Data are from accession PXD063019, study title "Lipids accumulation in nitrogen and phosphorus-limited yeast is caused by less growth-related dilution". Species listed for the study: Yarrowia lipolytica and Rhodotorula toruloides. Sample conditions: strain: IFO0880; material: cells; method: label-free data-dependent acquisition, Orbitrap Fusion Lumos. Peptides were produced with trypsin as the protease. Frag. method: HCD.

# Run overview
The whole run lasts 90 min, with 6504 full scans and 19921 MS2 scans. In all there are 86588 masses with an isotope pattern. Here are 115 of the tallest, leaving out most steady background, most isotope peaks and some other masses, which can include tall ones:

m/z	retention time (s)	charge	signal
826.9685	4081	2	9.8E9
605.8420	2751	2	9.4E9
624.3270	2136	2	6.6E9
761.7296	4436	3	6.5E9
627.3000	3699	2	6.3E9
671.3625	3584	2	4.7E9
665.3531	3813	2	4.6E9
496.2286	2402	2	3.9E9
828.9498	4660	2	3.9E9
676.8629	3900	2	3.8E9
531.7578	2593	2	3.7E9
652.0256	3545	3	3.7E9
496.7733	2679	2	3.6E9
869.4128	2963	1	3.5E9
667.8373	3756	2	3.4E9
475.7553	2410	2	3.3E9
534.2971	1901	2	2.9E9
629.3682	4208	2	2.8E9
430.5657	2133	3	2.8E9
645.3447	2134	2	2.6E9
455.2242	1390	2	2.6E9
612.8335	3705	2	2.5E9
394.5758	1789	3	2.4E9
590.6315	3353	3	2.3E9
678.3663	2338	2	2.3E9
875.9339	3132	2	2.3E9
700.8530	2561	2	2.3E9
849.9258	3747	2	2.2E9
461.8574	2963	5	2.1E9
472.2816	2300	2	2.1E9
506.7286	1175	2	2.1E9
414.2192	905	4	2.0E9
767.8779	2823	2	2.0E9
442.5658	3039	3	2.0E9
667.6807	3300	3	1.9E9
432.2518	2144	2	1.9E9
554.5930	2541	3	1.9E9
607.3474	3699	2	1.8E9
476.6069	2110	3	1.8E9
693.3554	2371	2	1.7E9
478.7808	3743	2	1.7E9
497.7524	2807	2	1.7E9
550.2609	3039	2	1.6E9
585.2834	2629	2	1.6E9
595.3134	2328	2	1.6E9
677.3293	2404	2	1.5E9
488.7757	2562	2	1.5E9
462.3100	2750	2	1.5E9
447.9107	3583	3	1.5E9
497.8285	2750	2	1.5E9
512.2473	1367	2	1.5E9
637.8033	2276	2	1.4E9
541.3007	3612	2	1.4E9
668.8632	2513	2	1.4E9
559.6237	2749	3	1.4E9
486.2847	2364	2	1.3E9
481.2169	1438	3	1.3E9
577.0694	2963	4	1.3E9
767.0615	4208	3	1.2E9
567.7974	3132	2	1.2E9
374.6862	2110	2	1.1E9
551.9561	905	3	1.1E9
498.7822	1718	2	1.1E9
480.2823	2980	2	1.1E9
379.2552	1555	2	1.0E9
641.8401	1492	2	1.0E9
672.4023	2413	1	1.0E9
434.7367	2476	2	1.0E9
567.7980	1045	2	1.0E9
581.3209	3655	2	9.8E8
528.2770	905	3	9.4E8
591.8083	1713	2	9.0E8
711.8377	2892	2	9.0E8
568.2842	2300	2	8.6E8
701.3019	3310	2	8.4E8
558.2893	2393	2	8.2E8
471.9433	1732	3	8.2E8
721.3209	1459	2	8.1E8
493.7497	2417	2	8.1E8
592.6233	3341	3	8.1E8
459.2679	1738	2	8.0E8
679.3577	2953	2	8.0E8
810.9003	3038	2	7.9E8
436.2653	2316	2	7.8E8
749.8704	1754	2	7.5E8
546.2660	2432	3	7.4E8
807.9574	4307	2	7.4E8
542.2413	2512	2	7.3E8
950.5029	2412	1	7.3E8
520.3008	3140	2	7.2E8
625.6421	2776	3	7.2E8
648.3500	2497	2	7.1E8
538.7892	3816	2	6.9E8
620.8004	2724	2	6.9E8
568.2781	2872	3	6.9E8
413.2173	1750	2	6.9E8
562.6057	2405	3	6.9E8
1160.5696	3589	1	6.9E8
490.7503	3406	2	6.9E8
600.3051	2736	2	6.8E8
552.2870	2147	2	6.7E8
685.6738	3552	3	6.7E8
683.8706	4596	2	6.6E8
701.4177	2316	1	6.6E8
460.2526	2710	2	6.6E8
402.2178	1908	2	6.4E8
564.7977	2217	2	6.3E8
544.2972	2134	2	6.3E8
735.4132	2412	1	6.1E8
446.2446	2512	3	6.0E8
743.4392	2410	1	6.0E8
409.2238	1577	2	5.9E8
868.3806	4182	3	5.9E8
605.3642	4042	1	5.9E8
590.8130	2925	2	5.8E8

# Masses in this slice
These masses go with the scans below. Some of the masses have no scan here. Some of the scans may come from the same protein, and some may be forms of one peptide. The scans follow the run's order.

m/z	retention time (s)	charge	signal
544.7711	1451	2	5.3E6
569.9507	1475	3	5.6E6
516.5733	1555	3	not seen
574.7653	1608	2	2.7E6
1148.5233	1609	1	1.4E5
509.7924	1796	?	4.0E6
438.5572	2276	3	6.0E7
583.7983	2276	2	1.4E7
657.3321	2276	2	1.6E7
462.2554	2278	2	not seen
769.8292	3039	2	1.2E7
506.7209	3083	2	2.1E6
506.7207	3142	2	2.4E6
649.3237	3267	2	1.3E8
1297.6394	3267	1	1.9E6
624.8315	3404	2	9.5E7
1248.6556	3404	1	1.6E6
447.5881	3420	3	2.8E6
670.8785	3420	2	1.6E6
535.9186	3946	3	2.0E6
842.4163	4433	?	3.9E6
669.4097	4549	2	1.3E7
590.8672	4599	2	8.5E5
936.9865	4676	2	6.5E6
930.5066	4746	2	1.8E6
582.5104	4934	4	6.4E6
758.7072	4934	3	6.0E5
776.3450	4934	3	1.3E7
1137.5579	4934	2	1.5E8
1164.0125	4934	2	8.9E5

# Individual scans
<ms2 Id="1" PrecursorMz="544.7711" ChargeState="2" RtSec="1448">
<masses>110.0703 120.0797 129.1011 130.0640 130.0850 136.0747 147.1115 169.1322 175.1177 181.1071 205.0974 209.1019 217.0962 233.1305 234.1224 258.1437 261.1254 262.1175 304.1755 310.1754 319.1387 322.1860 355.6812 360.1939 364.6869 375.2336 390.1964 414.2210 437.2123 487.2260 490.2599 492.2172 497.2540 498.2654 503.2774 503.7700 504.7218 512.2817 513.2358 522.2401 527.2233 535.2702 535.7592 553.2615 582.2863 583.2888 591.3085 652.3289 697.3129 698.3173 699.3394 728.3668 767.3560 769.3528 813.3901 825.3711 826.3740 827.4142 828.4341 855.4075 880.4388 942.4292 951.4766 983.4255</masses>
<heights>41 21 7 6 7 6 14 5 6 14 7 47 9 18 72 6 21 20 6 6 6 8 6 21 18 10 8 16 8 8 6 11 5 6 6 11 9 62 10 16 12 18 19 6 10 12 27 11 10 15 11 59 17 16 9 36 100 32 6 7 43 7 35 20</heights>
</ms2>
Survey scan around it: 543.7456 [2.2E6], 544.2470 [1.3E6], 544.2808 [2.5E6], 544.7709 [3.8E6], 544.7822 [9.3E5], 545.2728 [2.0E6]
Putative peptide: HAIDVYNEK, high
Ions assigned: 110.07 is immonium H; 129.10 is y1-18; 130.09 is y1-17; 136.07 is immonium Y; 147.11 is y1; 181.11 is a2; 209.10 is b2; 258.14 is y2-18; 304.18 is b3-18; 322.19 is b3; 390.20 is y3; 437.21 is b4; 535.76 is prec-18^2; 553.26 is y4; 652.33 is y5; 699.34 is b6; 767.36 is y6; 813.39 is b7; 880.44 is y7; 942.43 is b8; 951.48 is y8

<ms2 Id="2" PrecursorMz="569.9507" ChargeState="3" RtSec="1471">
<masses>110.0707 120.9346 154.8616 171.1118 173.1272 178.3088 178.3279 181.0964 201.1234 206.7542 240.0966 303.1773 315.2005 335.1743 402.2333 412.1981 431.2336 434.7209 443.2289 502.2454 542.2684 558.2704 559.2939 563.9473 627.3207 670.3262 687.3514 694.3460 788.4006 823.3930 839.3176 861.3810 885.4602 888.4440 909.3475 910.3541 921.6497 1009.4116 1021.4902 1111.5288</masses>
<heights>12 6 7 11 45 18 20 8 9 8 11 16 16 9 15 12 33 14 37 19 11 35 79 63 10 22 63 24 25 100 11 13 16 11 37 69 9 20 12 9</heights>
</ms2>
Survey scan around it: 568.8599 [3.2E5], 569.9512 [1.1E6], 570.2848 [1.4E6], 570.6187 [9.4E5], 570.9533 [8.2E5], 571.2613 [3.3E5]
Putative peptide: SIQHLDEPTQQQQR, high
Ions assigned: 110.07 is immonium H; 173.13 is a2; 201.12 is b2; 303.18 is y2; 412.20 is b7^2; 431.23 is y3; 434.72 is y7-17^2; 443.23 is y7^2; 502.25 is b9-18^2; 542.27 is y4-17; 559.29 is y4; 563.95 is prec-18^3; 670.33 is y5-17; 687.35 is y5; 694.35 is b6; 788.40 is y6; 823.39 is b7; 885.46 is y7; 1021.49 is b9

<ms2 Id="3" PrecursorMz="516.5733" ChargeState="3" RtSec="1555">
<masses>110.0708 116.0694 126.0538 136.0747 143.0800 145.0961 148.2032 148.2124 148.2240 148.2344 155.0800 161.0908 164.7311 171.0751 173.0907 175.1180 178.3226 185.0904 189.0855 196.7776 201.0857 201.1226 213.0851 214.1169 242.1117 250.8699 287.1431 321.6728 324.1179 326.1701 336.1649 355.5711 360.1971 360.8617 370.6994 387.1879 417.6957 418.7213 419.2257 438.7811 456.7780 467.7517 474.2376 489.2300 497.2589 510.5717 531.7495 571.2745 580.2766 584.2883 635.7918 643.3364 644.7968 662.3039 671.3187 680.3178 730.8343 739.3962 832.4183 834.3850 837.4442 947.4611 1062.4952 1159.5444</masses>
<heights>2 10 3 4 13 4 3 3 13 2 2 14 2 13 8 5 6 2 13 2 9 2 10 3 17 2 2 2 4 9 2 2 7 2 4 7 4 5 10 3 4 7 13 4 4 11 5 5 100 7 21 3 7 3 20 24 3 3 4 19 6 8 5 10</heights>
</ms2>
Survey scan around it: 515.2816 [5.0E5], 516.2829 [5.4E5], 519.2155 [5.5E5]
Putative peptide: STAEPDLYSSHGQR, high
Ions assigned: 110.07 is immonium H; 136.07 is immonium Y; 145.10 is internal TA-28; 155.08 is internal TA-18; 161.09 is a2; 171.08 is b2-18; 173.09 is internal TA; 175.12 is y1; 185.09 is internal PD-28; 189.09 is b2; 201.09 is internal AE; 213.09 is internal PD; 242.11 is b3-18; 326.17 is internal PDL; 336.16 is y6^2; 360.20 is y3; 417.70 is y7^2; 474.24 is y8^2; 489.23 is internal PDLY; 497.26 is y4; 510.57 is prec-18^3; 531.75 is y9^2; 571.27 is y10-18^2; 580.28 is y10^2; 584.29 is y5; 635.79 is y11-18^2; 644.80 is y11^2; 671.32 is y6; 680.32 is y12^2; 730.83 is y13^2; 834.39 is y7; 947.46 is y8; 1062.50 is y9; 1159.54 is y10

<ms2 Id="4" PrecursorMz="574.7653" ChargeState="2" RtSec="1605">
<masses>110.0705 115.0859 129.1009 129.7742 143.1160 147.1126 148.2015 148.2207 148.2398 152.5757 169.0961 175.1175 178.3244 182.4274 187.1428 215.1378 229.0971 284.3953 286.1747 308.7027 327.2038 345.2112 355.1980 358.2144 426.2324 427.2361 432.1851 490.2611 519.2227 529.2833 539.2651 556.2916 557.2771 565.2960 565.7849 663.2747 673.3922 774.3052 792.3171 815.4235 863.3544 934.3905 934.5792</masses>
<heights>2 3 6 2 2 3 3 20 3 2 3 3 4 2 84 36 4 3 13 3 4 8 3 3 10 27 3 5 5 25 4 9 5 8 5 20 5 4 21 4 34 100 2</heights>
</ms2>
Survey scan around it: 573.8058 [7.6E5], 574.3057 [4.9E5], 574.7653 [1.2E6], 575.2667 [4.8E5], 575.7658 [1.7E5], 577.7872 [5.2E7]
Putative peptide: TLAAEGSSGC(nem)K, high
Ions assigned: 129.10 is y1-18; 147.11 is y1; 187.14 is a2; 215.14 is b2; 286.17 is b3; 432.19 is y3; 519.22 is y4; 663.27 is y6; 774.31 is y7-18; 792.32 is y7; 863.35 is y8; 934.39 is y9

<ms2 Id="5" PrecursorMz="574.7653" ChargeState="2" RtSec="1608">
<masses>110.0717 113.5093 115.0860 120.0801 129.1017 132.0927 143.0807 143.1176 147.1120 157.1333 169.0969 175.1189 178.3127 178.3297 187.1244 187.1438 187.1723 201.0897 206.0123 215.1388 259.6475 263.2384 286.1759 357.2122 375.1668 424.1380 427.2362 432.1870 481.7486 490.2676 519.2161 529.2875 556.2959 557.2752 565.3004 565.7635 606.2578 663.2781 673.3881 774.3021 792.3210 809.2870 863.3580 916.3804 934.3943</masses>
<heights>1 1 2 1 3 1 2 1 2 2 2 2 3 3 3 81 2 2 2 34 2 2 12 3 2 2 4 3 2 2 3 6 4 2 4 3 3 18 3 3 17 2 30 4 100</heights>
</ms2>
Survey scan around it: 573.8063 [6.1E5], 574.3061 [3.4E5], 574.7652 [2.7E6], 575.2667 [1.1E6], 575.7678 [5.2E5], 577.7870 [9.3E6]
The same precursor as scan 4 and at about the same time. The peaks in common include scan 4's b3, y1, y3, y4, y6, y7, y8 and y9.
Putative peptide: TLAAEGSSGC(nem)K, high
Ions assigned: 115.09 is internal AA-28; 129.10 is y1-18; 143.08 is internal AA; 147.11 is y1; 187.14 is a2; 215.14 is b2; 286.18 is b3; 357.21 is b4; 375.17 is y2; 432.19 is y3; 519.22 is y4; 565.76 is prec-18^2; 606.26 is y5; 663.28 is y6; 774.30 is y7-18; 792.32 is y7; 863.36 is y8; 916.38 is y9-18; 934.39 is y9

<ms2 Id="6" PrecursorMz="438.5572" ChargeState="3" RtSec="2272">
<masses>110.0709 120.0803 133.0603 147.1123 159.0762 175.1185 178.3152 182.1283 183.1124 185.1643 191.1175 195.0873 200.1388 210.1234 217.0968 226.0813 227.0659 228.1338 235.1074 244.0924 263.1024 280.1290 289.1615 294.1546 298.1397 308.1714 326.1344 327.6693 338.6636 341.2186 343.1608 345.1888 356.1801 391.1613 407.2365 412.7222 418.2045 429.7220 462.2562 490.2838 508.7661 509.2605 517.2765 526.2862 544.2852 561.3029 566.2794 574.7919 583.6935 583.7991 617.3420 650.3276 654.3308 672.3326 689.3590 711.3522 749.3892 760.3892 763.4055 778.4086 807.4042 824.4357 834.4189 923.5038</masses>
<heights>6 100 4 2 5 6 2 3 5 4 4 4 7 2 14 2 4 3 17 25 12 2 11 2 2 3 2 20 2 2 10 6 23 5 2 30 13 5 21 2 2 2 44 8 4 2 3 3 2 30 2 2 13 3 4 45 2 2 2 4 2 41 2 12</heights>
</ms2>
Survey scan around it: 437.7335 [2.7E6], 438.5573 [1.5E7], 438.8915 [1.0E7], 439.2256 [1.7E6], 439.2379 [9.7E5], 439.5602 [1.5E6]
Putative peptide: FDQVLGHVENR, high
Ions assigned: 110.07 is immonium H; 120.08 is immonium F; 175.12 is y1; 195.09 is internal GH; 200.14 is internal QV-28; 228.13 is internal QV; 235.11 is a2; 244.09 is internal DQ; 263.10 is b2; 289.16 is y2; 294.15 is internal GHV; 308.17 is internal LGH; 327.67 is y5^2; 341.22 is internal QVL; 343.16 is internal DQV; 356.18 is y6^2; 391.16 is b3; 407.24 is internal VLGH; 412.72 is y7^2; 418.20 is y3; 462.26 is y8^2; 517.28 is y4; 526.29 is y9^2; 574.79 is y10-18^2; 583.80 is y10^2; 654.33 is y5; 711.35 is y6; 807.40 is y7-17; 824.44 is y7; 923.50 is y8

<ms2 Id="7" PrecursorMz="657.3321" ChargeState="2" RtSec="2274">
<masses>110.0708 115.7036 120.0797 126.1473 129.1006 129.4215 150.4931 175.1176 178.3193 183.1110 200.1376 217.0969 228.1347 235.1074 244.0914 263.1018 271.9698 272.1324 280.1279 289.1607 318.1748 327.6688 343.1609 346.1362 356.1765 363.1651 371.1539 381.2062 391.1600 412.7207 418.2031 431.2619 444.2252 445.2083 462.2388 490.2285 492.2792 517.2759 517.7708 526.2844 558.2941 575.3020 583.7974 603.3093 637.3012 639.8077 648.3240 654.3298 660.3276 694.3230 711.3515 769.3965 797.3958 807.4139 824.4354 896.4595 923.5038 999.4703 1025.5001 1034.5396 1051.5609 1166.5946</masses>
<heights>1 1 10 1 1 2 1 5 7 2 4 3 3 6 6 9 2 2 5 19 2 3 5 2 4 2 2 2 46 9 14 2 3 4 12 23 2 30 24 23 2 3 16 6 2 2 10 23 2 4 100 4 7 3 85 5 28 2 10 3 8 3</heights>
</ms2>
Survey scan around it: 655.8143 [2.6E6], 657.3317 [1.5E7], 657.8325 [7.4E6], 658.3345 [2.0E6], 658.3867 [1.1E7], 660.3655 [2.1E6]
The same neutral mass as scan 6, in a different charge state and at about the same time. Recurring here: that scan's y5^2, y6, y6^2, y7, y7^2, y8, y9^2 and y10^2.
Putative peptide: FDQVLGHVENR, high
Ions assigned: 110.07 is immonium H; 120.08 is immonium F; 175.12 is y1; 200.14 is internal QV-28; 228.13 is internal QV; 235.11 is a2; 244.09 is internal DQ; 263.10 is b2; 272.13 is y2-17; 289.16 is y2; 327.67 is y5^2; 343.16 is internal DQV; 356.18 is y6^2; 363.17 is a3; 391.16 is b3; 412.72 is y7^2; 418.20 is y3; 490.23 is b4; 517.28 is y4; 517.77 is y9-17^2; 526.28 is y9^2; 583.80 is y10^2; 603.31 is b5; 637.30 is y5-17; 648.32 is prec-18^2; 654.33 is y5; 660.33 is b6; 694.32 is y6-17; 711.35 is y6; 769.40 is a7; 797.40 is b7; 807.41 is y7-17; 824.44 is y7; 896.46 is b8; 923.50 is y8; 1025.50 is b9; 1034.54 is y9-17; 1051.56 is y9; 1166.59 is y10

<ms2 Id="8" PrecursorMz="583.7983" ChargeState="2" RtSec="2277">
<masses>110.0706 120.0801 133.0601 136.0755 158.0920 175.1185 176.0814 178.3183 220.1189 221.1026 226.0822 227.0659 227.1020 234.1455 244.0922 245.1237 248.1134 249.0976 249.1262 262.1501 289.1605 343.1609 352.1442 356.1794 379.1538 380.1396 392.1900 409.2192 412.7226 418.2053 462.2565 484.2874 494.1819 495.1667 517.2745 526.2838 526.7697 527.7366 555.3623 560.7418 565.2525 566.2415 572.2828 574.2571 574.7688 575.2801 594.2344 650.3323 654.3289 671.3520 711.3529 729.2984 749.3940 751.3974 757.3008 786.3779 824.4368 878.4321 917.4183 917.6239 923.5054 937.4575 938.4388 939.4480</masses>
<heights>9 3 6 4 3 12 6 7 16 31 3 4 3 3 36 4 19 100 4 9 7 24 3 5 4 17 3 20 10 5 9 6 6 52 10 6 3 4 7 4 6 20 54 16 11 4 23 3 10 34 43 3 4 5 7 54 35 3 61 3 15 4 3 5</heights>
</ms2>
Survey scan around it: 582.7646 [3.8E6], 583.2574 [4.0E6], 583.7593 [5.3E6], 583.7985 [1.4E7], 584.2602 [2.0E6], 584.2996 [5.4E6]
Relative to scan 7, the neutral mass is about 147.07 Da lighter. The two peak together, so the shorter may have broken off the longer in the ion source. Recurring here: scan 7's y4, y5, y6, y6^2, y7, y7^2, y8 and y9^2. Shifted by that mass: that scan's b3 to 244.09 (b2 here), b4 to 343.16 (b3 here), b7 to 650.33 (b6 here), b8 to 749.39 (b7 here), b9 to 878.43 (b8 here).
Putative peptide: DQVLGHVENR, high
Ions assigned: 110.07 is immonium H; 158.09 is y1-17; 175.12 is y1; 226.08 is b2-18; 227.07 is b2-17; 244.09 is b2; 289.16 is y2; 343.16 is b3; 356.18 is y6^2; 412.72 is y7^2; 418.21 is y3; 462.26 is y8^2; 517.27 is y4; 526.28 is y9^2; 575.28 is prec-17^2; 650.33 is b6; 654.33 is y5; 711.35 is y6; 749.39 is b7; 824.44 is y7; 878.43 is b8; 923.51 is y8

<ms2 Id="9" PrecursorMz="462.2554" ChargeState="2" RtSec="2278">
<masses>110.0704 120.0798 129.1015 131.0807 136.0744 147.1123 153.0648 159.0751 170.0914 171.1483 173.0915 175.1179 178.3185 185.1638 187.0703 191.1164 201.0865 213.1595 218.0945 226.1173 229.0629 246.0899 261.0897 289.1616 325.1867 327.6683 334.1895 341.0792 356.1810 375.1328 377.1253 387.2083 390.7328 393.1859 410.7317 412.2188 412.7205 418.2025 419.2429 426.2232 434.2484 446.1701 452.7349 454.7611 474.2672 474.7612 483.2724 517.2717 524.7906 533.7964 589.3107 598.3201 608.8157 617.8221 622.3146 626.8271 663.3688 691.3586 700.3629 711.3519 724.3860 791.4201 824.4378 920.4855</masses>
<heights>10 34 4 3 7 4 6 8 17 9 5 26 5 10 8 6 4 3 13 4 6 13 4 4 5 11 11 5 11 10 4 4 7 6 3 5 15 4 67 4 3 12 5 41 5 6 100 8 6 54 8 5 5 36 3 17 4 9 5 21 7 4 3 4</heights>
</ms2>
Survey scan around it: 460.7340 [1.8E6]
Compared with scan 8, the neutral mass is about 243.09 Da lighter. Shared peaks include that scan's y1, y2, y3, y4, y6, y6^2, y7 and y7^2.
Putative peptide: VLGHVENR, high
Ions assigned: 110.07 is immonium H; 175.12 is y1; 185.16 is a2; 213.16 is b2; 289.16 is y2; 327.67 is y5^2; 356.18 is y6^2; 412.72 is y7^2; 418.20 is y3; 517.27 is y4; 711.35 is y6; 824.44 is y7

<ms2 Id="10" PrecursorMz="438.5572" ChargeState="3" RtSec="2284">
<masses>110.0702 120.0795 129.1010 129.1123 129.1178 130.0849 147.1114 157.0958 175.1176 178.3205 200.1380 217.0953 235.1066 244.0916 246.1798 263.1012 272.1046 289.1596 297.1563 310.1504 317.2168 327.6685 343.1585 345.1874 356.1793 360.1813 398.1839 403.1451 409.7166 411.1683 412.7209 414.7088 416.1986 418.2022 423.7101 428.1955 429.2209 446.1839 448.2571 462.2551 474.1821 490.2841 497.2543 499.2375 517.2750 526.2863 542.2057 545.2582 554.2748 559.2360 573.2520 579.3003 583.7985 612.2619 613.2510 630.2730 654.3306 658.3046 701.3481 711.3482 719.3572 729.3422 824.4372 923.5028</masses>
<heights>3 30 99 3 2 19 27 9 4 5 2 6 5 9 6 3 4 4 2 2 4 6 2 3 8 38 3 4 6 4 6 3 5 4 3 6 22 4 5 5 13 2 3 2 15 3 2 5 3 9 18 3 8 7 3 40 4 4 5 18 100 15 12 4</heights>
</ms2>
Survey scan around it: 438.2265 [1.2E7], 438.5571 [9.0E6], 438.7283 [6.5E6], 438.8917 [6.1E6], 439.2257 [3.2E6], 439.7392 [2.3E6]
The same precursor as scan 6 and at about the same time. Recurring here: that scan's y6, y6^2, y7, y7^2, y8, y8^2, y9^2 and y10^2.
Putative peptide: FDQVLGHVENR, high
Ions assigned: 110.07 is immonium H; 120.08 is immonium F; 129.11 is immonium R; 175.12 is y1; 235.11 is a2; 263.10 is b2; 289.16 is y2; 327.67 is y5^2; 343.16 is internal DQV; 356.18 is y6^2; 412.72 is y7^2; 418.20 is y3; 462.26 is y8^2; 517.28 is y4; 526.29 is y9^2; 583.80 is y10^2; 654.33 is y5; 711.35 is y6; 824.44 is y7; 923.50 is y8

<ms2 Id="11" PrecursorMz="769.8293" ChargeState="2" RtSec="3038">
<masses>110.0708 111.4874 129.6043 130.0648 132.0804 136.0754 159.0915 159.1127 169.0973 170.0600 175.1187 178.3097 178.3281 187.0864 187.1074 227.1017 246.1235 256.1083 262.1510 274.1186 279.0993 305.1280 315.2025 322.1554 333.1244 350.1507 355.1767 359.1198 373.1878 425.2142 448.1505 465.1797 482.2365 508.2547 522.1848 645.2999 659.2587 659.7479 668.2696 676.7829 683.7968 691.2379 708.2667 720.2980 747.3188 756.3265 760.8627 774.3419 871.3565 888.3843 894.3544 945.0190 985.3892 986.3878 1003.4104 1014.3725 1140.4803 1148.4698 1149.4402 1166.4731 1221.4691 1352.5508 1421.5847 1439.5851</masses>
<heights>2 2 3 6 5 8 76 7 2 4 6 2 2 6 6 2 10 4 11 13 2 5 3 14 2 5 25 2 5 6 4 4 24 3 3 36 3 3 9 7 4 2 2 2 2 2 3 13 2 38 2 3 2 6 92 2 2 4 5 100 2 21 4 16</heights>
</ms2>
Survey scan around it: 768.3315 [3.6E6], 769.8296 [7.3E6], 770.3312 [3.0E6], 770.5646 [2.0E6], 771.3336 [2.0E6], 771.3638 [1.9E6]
Putative peptide: VSWYDNEYGYSR, high
Ions assigned: 136.08 is immonium Y; 159.09 is immonium W; 159.11 is a2; 169.10 is b2-18; 175.12 is y1; 187.11 is b2; 246.12 is internal SW-28; 256.11 is internal SW-18; 262.15 is y2; 274.12 is internal SW; 279.10 is internal YD; 322.16 is internal WY-28; 350.15 is internal WY; 355.18 is b3-18; 359.12 is internal DNE; 373.19 is b3; 425.21 is y3; 465.18 is internal WYD; 482.24 is y4; 522.18 is internal YDNE; 645.30 is y5; 668.27 is y10-17^2; 676.78 is y10^2; 720.30 is y11^2; 756.33 is y6-18; 774.34 is y6; 871.36 is y7-17; 888.38 is y7; 894.35 is b7; 986.39 is y8-17; 1003.41 is y8; 1148.47 is y9-18; 1149.44 is y9-17; 1166.47 is y9; 1352.55 is y10; 1421.58 is y11-18; 1439.59 is y11

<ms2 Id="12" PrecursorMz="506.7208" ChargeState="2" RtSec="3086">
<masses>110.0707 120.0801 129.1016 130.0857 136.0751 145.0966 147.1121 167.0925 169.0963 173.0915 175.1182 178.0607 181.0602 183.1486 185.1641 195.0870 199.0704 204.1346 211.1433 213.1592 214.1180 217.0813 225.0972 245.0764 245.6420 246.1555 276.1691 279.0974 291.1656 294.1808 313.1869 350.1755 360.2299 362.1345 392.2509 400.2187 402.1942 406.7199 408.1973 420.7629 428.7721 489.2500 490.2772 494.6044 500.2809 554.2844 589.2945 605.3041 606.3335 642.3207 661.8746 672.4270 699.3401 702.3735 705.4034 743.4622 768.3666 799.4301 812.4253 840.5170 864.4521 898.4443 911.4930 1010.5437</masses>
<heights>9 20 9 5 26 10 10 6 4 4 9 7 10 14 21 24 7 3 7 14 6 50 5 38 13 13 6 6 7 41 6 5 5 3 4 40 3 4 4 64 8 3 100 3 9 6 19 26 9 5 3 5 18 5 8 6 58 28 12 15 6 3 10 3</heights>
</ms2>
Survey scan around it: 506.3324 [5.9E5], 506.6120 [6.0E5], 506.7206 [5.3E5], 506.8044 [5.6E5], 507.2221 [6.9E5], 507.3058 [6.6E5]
Putative peptide: DEYDPFAR, medium
Ions assigned: 120.08 is immonium F; 136.08 is immonium Y; 175.12 is y1; 217.08 is a2; 245.08 is b2; 245.64 is y4^2; 246.16 is y2; 490.28 is y4; 605.30 is y5; 768.37 is y6

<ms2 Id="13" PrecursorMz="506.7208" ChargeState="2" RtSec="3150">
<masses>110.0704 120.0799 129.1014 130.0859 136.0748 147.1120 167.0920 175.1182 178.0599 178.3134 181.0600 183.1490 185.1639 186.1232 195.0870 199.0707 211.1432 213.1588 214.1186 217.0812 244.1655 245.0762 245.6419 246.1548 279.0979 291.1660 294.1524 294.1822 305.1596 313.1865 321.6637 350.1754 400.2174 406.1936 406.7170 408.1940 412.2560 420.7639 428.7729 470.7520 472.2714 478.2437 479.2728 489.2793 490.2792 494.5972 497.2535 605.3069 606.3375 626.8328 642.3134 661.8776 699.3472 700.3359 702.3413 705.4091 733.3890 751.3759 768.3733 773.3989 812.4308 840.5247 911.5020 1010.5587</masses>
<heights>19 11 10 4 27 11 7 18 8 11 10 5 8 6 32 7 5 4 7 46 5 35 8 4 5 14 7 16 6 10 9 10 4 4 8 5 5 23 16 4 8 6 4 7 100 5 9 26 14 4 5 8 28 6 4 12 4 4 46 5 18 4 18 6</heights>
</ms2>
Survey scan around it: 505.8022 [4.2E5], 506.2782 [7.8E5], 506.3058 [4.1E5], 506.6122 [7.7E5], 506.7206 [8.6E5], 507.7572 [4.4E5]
Putative peptide: DEYDPFAR, medium
Ions assigned: 120.08 is immonium F; 136.07 is immonium Y; 175.12 is y1; 217.08 is a2; 245.08 is b2; 245.64 is y4^2; 246.15 is y2; 279.10 is internal YD; 294.15 is y5-18^2; 490.28 is y4; 605.31 is y5; 768.37 is y6

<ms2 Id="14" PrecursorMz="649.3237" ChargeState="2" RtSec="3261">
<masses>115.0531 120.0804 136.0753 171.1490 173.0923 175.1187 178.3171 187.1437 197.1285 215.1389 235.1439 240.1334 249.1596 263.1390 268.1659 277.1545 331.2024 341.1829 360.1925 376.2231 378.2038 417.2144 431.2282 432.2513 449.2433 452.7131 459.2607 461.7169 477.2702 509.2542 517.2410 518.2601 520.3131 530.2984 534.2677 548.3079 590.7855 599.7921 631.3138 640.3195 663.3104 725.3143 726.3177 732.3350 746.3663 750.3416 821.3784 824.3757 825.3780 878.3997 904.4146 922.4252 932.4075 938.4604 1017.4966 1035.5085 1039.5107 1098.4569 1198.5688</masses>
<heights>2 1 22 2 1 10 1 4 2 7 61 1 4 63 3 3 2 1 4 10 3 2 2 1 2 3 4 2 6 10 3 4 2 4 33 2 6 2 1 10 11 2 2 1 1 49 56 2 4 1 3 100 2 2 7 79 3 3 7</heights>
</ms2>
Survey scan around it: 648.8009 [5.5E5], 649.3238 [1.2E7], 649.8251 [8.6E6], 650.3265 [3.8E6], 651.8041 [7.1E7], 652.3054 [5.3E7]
Putative peptide: VYLTASEPFDR, high
Ions assigned: 120.08 is immonium F; 136.08 is immonium Y; 173.09 is internal TA; 175.12 is y1; 187.14 is internal LT-28; 197.13 is internal LT-18; 215.14 is internal LT; 235.14 is a2; 249.16 is internal YL-28; 263.14 is b2; 277.15 is internal YL; 360.19 is internal YLT-18; 376.22 is b3; 378.20 is internal YLT; 452.71 is y8-18^2; 459.26 is b4-18; 461.72 is y8^2; 477.27 is b4; 509.25 is y9-18^2; 517.24 is y4-17; 518.26 is y9^2; 520.31 is a5; 530.30 is b5-18; 534.27 is y4; 548.31 is b5; 590.79 is y10-18^2; 599.79 is y10^2; 640.32 is prec-18^2; 663.31 is y5; 732.34 is y6-18; 746.37 is b7-18; 750.34 is y6; 821.38 is y7; 904.41 is y8-18; 922.43 is y8; 1017.50 is y9-18; 1035.51 is y9; 1198.57 is y10

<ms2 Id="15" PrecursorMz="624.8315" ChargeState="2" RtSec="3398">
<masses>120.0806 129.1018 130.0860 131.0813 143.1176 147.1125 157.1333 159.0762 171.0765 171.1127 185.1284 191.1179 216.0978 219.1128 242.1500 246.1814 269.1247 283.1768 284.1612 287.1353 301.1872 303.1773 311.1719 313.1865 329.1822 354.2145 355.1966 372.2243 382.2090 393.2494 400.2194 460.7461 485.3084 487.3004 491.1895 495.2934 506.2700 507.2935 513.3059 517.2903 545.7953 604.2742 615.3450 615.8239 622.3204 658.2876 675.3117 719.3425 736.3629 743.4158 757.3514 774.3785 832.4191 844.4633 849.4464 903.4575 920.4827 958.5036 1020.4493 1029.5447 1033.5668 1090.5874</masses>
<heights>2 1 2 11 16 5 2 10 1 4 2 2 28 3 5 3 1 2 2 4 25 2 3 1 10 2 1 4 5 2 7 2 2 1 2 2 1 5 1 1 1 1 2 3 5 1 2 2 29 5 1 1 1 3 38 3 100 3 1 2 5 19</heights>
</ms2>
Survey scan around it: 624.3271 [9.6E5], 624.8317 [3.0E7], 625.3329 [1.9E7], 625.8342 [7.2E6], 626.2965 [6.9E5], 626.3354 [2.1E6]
Putative peptide: SAGIALNDNFVK, high
Ions assigned: 120.08 is immonium F; 129.10 is y1-18; 130.09 is y1-17; 131.08 is a2; 143.12 is internal GI-28; 147.11 is y1; 157.13 is internal IA-28; 159.08 is b2; 171.11 is internal GI; 185.13 is internal IA; 216.10 is b3; 242.15 is internal AGI; 246.18 is y2; 301.19 is a4; 311.17 is b4-18; 313.19 is internal AGIA; 329.18 is b4; 372.22 is a5; 382.21 is b5-18; 393.25 is y3; 400.22 is b5; 460.75 is y8^2; 485.31 is a6; 491.19 is internal NDNF; 495.29 is b6-18; 507.29 is y4; 513.31 is b6; 517.29 is y9^2; 545.80 is y10^2; 615.82 is prec-18^2; 622.32 is y5; 719.34 is y6-17; 736.36 is y6; 832.42 is y7-17; 849.45 is y7; 903.46 is y8-17; 920.48 is y8; 1033.57 is y9; 1090.59 is y10

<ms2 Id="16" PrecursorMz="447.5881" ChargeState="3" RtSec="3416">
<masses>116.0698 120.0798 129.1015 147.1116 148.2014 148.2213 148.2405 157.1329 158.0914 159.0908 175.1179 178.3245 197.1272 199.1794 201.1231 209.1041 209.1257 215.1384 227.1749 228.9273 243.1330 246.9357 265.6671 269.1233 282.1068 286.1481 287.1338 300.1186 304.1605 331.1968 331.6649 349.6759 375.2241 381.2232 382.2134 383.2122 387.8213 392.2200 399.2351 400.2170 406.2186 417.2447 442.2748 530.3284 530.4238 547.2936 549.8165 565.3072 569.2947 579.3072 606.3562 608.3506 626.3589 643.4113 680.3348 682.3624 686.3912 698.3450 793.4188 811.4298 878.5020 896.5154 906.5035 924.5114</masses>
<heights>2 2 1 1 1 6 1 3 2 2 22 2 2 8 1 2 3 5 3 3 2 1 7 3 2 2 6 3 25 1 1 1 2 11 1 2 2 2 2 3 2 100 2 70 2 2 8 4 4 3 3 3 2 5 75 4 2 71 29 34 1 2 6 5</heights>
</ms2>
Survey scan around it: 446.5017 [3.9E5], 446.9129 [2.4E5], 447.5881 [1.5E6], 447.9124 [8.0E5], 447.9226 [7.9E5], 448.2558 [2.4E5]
Putative peptide: ELRPSDILIER, high
Ions assigned: 158.09 is y1-17; 175.12 is y1; 199.18 is internal IL-28; 209.13 is y3^2; 215.14 is a2; 227.17 is internal IL; 243.13 is b2; 265.67 is y4^2; 282.11 is internal PSD-18; 286.15 is y2-18; 287.13 is y2-17; 300.12 is internal PSD; 304.16 is y2; 349.68 is b6^2; 381.22 is b3-18; 399.24 is b3; 400.22 is y3-17; 406.22 is b7^2; 417.24 is y3; 530.33 is y4; 549.82 is y9^2; 565.31 is b5-18; 606.36 is y10^2; 643.41 is y5; 680.33 is b6-18; 698.35 is b6; 793.42 is b7-18; 811.43 is b7; 896.52 is a8; 906.50 is b8-18; 924.51 is b8

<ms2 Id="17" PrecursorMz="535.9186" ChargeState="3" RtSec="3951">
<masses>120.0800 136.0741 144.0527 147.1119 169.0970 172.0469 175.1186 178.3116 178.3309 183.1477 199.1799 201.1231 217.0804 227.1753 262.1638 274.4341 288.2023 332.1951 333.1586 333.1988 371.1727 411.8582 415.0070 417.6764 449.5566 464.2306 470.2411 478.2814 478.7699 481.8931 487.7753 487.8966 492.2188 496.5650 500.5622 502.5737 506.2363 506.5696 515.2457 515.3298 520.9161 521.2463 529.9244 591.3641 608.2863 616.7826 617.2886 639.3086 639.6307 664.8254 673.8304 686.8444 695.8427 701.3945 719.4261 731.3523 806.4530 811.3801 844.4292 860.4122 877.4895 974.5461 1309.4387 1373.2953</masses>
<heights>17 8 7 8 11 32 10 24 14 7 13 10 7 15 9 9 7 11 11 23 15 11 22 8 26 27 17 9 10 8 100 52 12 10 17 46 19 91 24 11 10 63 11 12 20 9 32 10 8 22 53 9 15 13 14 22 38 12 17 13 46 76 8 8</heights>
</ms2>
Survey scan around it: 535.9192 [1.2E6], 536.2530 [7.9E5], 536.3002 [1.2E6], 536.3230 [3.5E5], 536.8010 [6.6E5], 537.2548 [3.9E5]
Putative peptide: unknown

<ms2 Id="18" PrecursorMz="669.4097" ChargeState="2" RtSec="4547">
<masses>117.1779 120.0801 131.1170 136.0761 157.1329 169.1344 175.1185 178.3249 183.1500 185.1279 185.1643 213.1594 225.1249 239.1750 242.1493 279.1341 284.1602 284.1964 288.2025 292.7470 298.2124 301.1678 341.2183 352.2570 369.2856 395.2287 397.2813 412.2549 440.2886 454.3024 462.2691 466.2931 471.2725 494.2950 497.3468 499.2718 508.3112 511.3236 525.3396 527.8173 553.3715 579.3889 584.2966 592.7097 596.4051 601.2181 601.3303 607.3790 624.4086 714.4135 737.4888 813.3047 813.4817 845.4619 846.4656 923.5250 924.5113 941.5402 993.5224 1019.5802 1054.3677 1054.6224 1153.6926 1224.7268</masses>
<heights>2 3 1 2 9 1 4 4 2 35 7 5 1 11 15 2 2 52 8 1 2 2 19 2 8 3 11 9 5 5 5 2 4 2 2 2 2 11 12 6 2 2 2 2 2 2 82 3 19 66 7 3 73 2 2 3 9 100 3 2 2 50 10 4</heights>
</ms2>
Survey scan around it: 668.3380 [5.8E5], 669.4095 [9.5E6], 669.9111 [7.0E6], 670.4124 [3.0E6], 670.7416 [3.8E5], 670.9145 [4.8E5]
Putative peptide: IAVIQVIPSEIR, high
Ions assigned: 157.13 is a2; 175.12 is y1; 185.13 is b2; 185.16 is internal VI-28; 213.16 is internal VI; 242.15 is internal IQ; 284.20 is b3; 288.20 is y2; 341.22 is internal VIQ; 369.29 is a4; 397.28 is b4; 412.25 is internal AVIQ; 440.29 is internal VIQV; 454.30 is internal IQVI; 462.27 is y8-18^2; 471.27 is y8^2; 497.35 is a5; 508.31 is b5-17; 525.34 is b5; 527.82 is y9^2; 584.30 is y5-17; 601.33 is y5; 607.38 is b6-17; 624.41 is b6; 714.41 is y6; 737.49 is b7; 813.48 is y7; 923.53 is y8-18; 924.51 is y8-17; 941.54 is y8; 1054.62 is y9; 1153.69 is y10; 1224.73 is y11

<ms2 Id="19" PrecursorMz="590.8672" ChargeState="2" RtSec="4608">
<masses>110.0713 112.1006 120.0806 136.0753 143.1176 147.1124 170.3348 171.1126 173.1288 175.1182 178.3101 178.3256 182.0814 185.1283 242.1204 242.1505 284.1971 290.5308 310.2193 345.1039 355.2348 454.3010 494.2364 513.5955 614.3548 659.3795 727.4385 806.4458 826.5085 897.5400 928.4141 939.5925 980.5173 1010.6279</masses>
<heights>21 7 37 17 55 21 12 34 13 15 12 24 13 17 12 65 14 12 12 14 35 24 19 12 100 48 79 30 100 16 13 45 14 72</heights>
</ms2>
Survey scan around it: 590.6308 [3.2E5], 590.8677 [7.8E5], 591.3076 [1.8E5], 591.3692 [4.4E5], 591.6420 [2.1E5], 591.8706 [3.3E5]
Putative peptide: AVALVLPELAGK, high
Ions assigned: 143.12 is a2; 147.11 is y1; 171.11 is b2; 185.13 is internal AL; 242.15 is b3; 284.20 is internal VAL; 355.23 is b4; 454.30 is b5; 614.35 is y6; 727.44 is y7; 826.51 is y8; 939.59 is y9; 1010.63 is y10

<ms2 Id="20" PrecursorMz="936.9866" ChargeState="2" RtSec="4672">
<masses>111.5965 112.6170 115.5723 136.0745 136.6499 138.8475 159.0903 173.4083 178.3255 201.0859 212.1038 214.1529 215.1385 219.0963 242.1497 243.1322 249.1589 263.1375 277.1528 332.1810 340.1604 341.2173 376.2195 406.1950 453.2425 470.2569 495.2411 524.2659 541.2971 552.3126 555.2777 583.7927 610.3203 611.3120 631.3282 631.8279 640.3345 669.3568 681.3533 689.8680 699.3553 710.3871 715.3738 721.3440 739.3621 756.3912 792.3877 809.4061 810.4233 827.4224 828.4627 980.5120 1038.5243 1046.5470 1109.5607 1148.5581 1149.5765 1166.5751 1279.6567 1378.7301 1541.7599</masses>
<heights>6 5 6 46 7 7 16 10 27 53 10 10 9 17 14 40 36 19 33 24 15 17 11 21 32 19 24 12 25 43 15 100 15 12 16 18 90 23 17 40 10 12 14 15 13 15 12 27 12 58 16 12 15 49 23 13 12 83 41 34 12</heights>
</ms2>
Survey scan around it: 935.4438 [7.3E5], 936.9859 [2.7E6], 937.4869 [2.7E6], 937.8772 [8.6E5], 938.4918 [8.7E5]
Putative peptide: QIVEAQSAPNAGLVYLEA, high
Ions assigned: 136.07 is immonium Y; 201.09 is y2-18; 212.10 is internal PN; 214.15 is a2; 215.14 is internal LE-28; 219.10 is y2; 242.15 is b2; 243.13 is internal LE; 249.16 is internal YL-28; 263.14 is internal VY; 277.15 is internal YL; 332.18 is y3; 340.16 is internal PNAG; 341.22 is b3; 376.22 is internal LVY; 406.20 is internal YLE; 453.24 is internal PNAGL; 470.26 is b4; 495.24 is y4; 524.27 is b5-17; 541.30 is b5; 552.31 is internal PNAGLV; 669.36 is b6; 739.36 is b7-17; 756.39 is b7; 809.41 is b8-18; 827.42 is b8; 1038.52 is b10; 1046.55 is y10; 1109.56 is b11; 1148.56 is b12-18; 1166.58 is b12; 1279.66 is b13; 1378.73 is b14

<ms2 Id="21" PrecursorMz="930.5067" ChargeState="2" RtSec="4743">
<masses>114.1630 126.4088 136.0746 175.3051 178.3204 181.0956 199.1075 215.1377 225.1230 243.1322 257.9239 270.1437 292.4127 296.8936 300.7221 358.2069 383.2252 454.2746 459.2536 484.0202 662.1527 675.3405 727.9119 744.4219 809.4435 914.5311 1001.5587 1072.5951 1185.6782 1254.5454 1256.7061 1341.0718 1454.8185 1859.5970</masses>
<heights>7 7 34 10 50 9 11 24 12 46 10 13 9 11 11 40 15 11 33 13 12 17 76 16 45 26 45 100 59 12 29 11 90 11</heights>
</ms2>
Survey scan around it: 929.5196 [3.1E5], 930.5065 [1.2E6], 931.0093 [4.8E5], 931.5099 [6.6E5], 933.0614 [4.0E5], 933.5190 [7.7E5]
Putative peptide: ELYPTAIASGLSVVTPNK, high
Ions assigned: 136.07 is immonium Y; 181.10 is internal PT-18; 199.11 is internal PT; 215.14 is a2; 225.12 is b2-18; 243.13 is b2; 270.14 is internal PTA; 358.21 is y3; 383.23 is internal PTAI; 459.25 is y4; 727.91 is y15^2; 744.42 is y7; 809.44 is y16^2; 914.53 is y9; 1001.56 is y10; 1072.60 is y11; 1185.68 is y12; 1256.71 is y13; 1454.82 is y15

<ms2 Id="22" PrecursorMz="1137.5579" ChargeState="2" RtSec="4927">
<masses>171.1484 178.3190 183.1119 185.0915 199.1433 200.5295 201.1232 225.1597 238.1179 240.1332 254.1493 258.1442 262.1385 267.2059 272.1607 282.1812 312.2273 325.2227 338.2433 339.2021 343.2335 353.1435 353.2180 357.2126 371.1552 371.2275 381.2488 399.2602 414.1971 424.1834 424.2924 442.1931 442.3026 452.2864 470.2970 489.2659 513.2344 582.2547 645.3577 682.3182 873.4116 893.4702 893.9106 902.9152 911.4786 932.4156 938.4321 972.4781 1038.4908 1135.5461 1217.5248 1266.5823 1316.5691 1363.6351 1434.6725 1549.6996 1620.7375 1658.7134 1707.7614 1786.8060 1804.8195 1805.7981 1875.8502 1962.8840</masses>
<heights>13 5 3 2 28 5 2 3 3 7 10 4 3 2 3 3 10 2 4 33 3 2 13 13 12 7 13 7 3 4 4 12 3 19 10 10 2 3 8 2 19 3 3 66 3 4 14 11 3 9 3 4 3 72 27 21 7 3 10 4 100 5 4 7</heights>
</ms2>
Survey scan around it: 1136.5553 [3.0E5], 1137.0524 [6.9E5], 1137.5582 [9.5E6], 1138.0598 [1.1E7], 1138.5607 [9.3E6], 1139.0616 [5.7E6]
Putative peptide: VVISAPSADAPMYVC(nem)GVNLDK, high
Ions assigned: 171.15 is a2; 183.11 is internal IS-18; 185.09 is internal PS; 199.14 is b2; 201.12 is internal IS; 254.15 is internal ISA-18; 262.14 is y2; 272.16 is internal ISA; 312.23 is b3; 357.21 is y3-18; 371.16 is internal PSAD; 371.23 is internal VISA; 381.25 is b4-18; 399.26 is b4; 442.19 is internal PSADA; 442.30 is a5; 452.29 is b5-18; 470.30 is b5; 489.27 is y4; 645.36 is y6; 682.32 is y11^2; 873.41 is y7; 893.47 is b10-18; 893.91 is y16-18^2; 902.92 is y16^2; 911.48 is b10; 938.43 is y17^2; 972.48 is y8; 1038.49 is y19^2; 1135.55 is y9; 1266.58 is y10; 1363.64 is y11; 1434.67 is y12; 1549.70 is y13; 1620.74 is y14; 1707.76 is y15; 1786.81 is y16-18; 1804.82 is y16; 1875.85 is y17; 1962.88 is y18

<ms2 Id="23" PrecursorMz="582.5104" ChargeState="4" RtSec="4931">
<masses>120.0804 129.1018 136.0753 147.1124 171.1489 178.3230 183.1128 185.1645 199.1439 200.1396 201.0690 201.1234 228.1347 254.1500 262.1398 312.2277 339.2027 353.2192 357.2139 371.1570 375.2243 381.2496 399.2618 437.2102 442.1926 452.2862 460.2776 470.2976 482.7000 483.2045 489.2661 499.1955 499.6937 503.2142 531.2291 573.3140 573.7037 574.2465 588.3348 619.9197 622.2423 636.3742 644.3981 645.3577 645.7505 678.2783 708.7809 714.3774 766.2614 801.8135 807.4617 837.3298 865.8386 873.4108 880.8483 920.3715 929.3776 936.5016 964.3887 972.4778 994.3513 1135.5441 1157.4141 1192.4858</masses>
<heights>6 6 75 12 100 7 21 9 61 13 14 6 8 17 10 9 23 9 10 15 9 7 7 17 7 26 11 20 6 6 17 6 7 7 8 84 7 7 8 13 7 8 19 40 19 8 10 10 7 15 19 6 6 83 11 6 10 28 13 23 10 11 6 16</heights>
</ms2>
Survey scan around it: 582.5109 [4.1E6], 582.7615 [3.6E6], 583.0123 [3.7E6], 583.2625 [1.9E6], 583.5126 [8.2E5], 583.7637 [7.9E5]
Compared with scan 22, this peptide measures about 52.91 Da heavier. The peaks in common include scan 22's b4, b5, y2, y4, y6, y7, y8 and y9. Moved by the same mass, divided by the ion's charge: scan 22's b10 to 964.39, y16^2 to 929.38.
Putative peptide: VVISAPSADAPMYVC(nem)GVNLDK with an iron(III) ion in place of three protons (+52.911 Da); the site is not settled, fairly high
Ions assigned: 129.10 is y1-18; 136.08 is immonium Y; 147.11 is y1; 171.15 is a2; 183.11 is internal IS-18; 199.14 is b2; 200.14 is internal NL-28; 201.12 is internal IS; 228.13 is internal NL; 262.14 is y2; 312.23 is b3; 357.21 is y3-18; 375.22 is y3; 381.25 is b4-18; 399.26 is b4; 437.21 is y7^2; 452.29 is b5-18; 470.30 is b5; 489.27 is y4; 499.20 is internal C(nem)GVN; 588.33 is y5; 636.37 is b7-18; 645.36 is y6; 801.81 is y13^2; 837.33 is y14^2; 873.41 is y7; 880.85 is y15^2; 920.37 is y16-18^2; 929.38 is y16^2; 964.39 is b10; 972.48 is y8; 1135.54 is y9; 1192.49 is b12

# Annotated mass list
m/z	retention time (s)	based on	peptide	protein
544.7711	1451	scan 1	HAIDVYNEK	Glyceraldehyde-3-phosphate dehydrogenase (A0A0K3CP51)
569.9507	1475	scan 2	SIQHLDEPTQQQQR	Uncharacterized protein (A0A0K3CAR1)
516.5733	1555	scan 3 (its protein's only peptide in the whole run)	STAEPDLYSSHGQR	ATPase (A0A2T0A3B3) (rests on one peptide)
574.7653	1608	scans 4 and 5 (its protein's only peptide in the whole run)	TLAAEGSSGC(nem)K	BY PROTMAP: gi|472588453|gb|EMS25925.1| protein tyrosine phosphatase [Rhodosporidium toruloides NP11] gi|647396245|emb|CDR38269.1| RHTO0S03e07206g1_1 [Rhodosporidium toruloides] (A0A0K3C7A3) (rests on one peptide)
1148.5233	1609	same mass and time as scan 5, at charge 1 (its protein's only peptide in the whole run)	TLAAEGSSGC(nem)K	BY PROTMAP: gi|472588453|gb|EMS25925.1| protein tyrosine phosphatase [Rhodosporidium toruloides NP11] gi|647396245|emb|CDR38269.1| RHTO0S03e07206g1_1 [Rhodosporidium toruloides] (A0A0K3C7A3) (rests on one peptide)
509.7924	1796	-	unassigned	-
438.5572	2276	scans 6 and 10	FDQVLGHVENR	GPN-loop GTPase (A0A0K3CPX6)
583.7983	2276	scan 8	DQVLGHVENR	GPN-loop GTPase (A0A0K3CPX6)
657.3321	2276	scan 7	FDQVLGHVENR	GPN-loop GTPase (A0A0K3CPX6)
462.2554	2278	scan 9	VLGHVENR	GPN-loop GTPase (A0A0K3CPX6)
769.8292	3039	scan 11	VSWYDNEYGYSR	Glyceraldehyde-3-phosphate dehydrogenase (A0A0K3CP51)
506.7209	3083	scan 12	DEYDPFAR (uncertain)	Uncharacterized protein (A0A0K3CAR1), if the peptide is right
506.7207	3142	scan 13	DEYDPFAR (uncertain)	Uncharacterized protein (A0A0K3CAR1), if the peptide is right
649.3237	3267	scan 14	VYLTASEPFDR	PH domain containing protein (A0A511KQV2)
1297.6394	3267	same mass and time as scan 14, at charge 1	VYLTASEPFDR	PH domain containing protein (A0A511KQV2)
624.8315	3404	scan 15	SAGIALNDNFVK	Glyceraldehyde-3-phosphate dehydrogenase (A0A0K3CP51)
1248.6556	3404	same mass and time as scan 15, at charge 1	SAGIALNDNFVK	Glyceraldehyde-3-phosphate dehydrogenase (A0A0K3CP51)
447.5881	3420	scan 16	ELRPSDILIER	PH domain containing protein (A0A511KQV2)
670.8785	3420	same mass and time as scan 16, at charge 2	ELRPSDILIER	PH domain containing protein (A0A511KQV2)
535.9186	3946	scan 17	unassigned	-
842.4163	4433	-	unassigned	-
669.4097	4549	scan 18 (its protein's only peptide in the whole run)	IAVIQVIPSEIR	General stress protein FMN-binding split barrel domain-containing protein (A0A2T0AE66) (rests on one peptide)
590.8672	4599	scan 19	AVALVLPELAGK	a variant or close relative of Glyceraldehyde-3-phosphate dehydrogenase (A0A0K3CP51)
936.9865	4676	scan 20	QIVEAQSAPNAGLVYLEA	Homoserine dehydrogenase (A0A0K3CD65)
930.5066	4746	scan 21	ELYPTAIASGLSVVTPNK	Homoserine dehydrogenase (A0A0K3CD65)
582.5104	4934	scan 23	VVISAPSADAPMYVC(nem)GVNLDK + an iron(III) ion in place of three protons (+52.911 Da) (site open)	Glyceraldehyde-3-phosphate dehydrogenase (A0A0K3CP51)
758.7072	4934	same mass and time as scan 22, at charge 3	VVISAPSADAPMYVC(nem)GVNLDK	Glyceraldehyde-3-phosphate dehydrogenase (A0A0K3CP51)
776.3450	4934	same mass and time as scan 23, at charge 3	VVISAPSADAPMYVC(nem)GVNLDK, carrying an iron(III) ion in place of three protons (+52.911 Da) at an undetermined site	Glyceraldehyde-3-phosphate dehydrogenase (A0A0K3CP51)
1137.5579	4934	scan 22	VVISAPSADAPMYVC(nem)GVNLDK	Glyceraldehyde-3-phosphate dehydrogenase (A0A0K3CP51)
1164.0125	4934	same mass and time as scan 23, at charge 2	VVISAPSADAPMYVC(nem)GVNLDK with an iron(III) ion in place of three protons (+52.911 Da) (unlocalised)	Glyceraldehyde-3-phosphate dehydrogenase (A0A0K3CP51)

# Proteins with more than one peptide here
- Scans 1, 11, 15, 19, 22 and 23: 5 peptides of Glyceraldehyde-3-phosphate dehydrogenase (FGENESH: predicted gene_13.158, A0A0K3CP51) or of its close relatives.
- Scans 6, 7, 8, 9 and 10: 3 peptides of GPN-loop GTPase (FGENESH: predicted gene_9.443, A0A0K3CPX6). These scans cover residues 99-109 of its 378 residues.
- Scans 14 and 16: 2 peptides of PH domain containing protein (Rt10032_c25g6774, A0A511KQV2). These scans cover residues 43-53 and 428-438 of its 640 residues.
- Scans 20 and 21: 2 peptides of Homoserine dehydrogenase (FGENESH: predicted gene_2.156, A0A0K3CD65). These scans cover residues 251-268 and 280-297 of its 533 residues.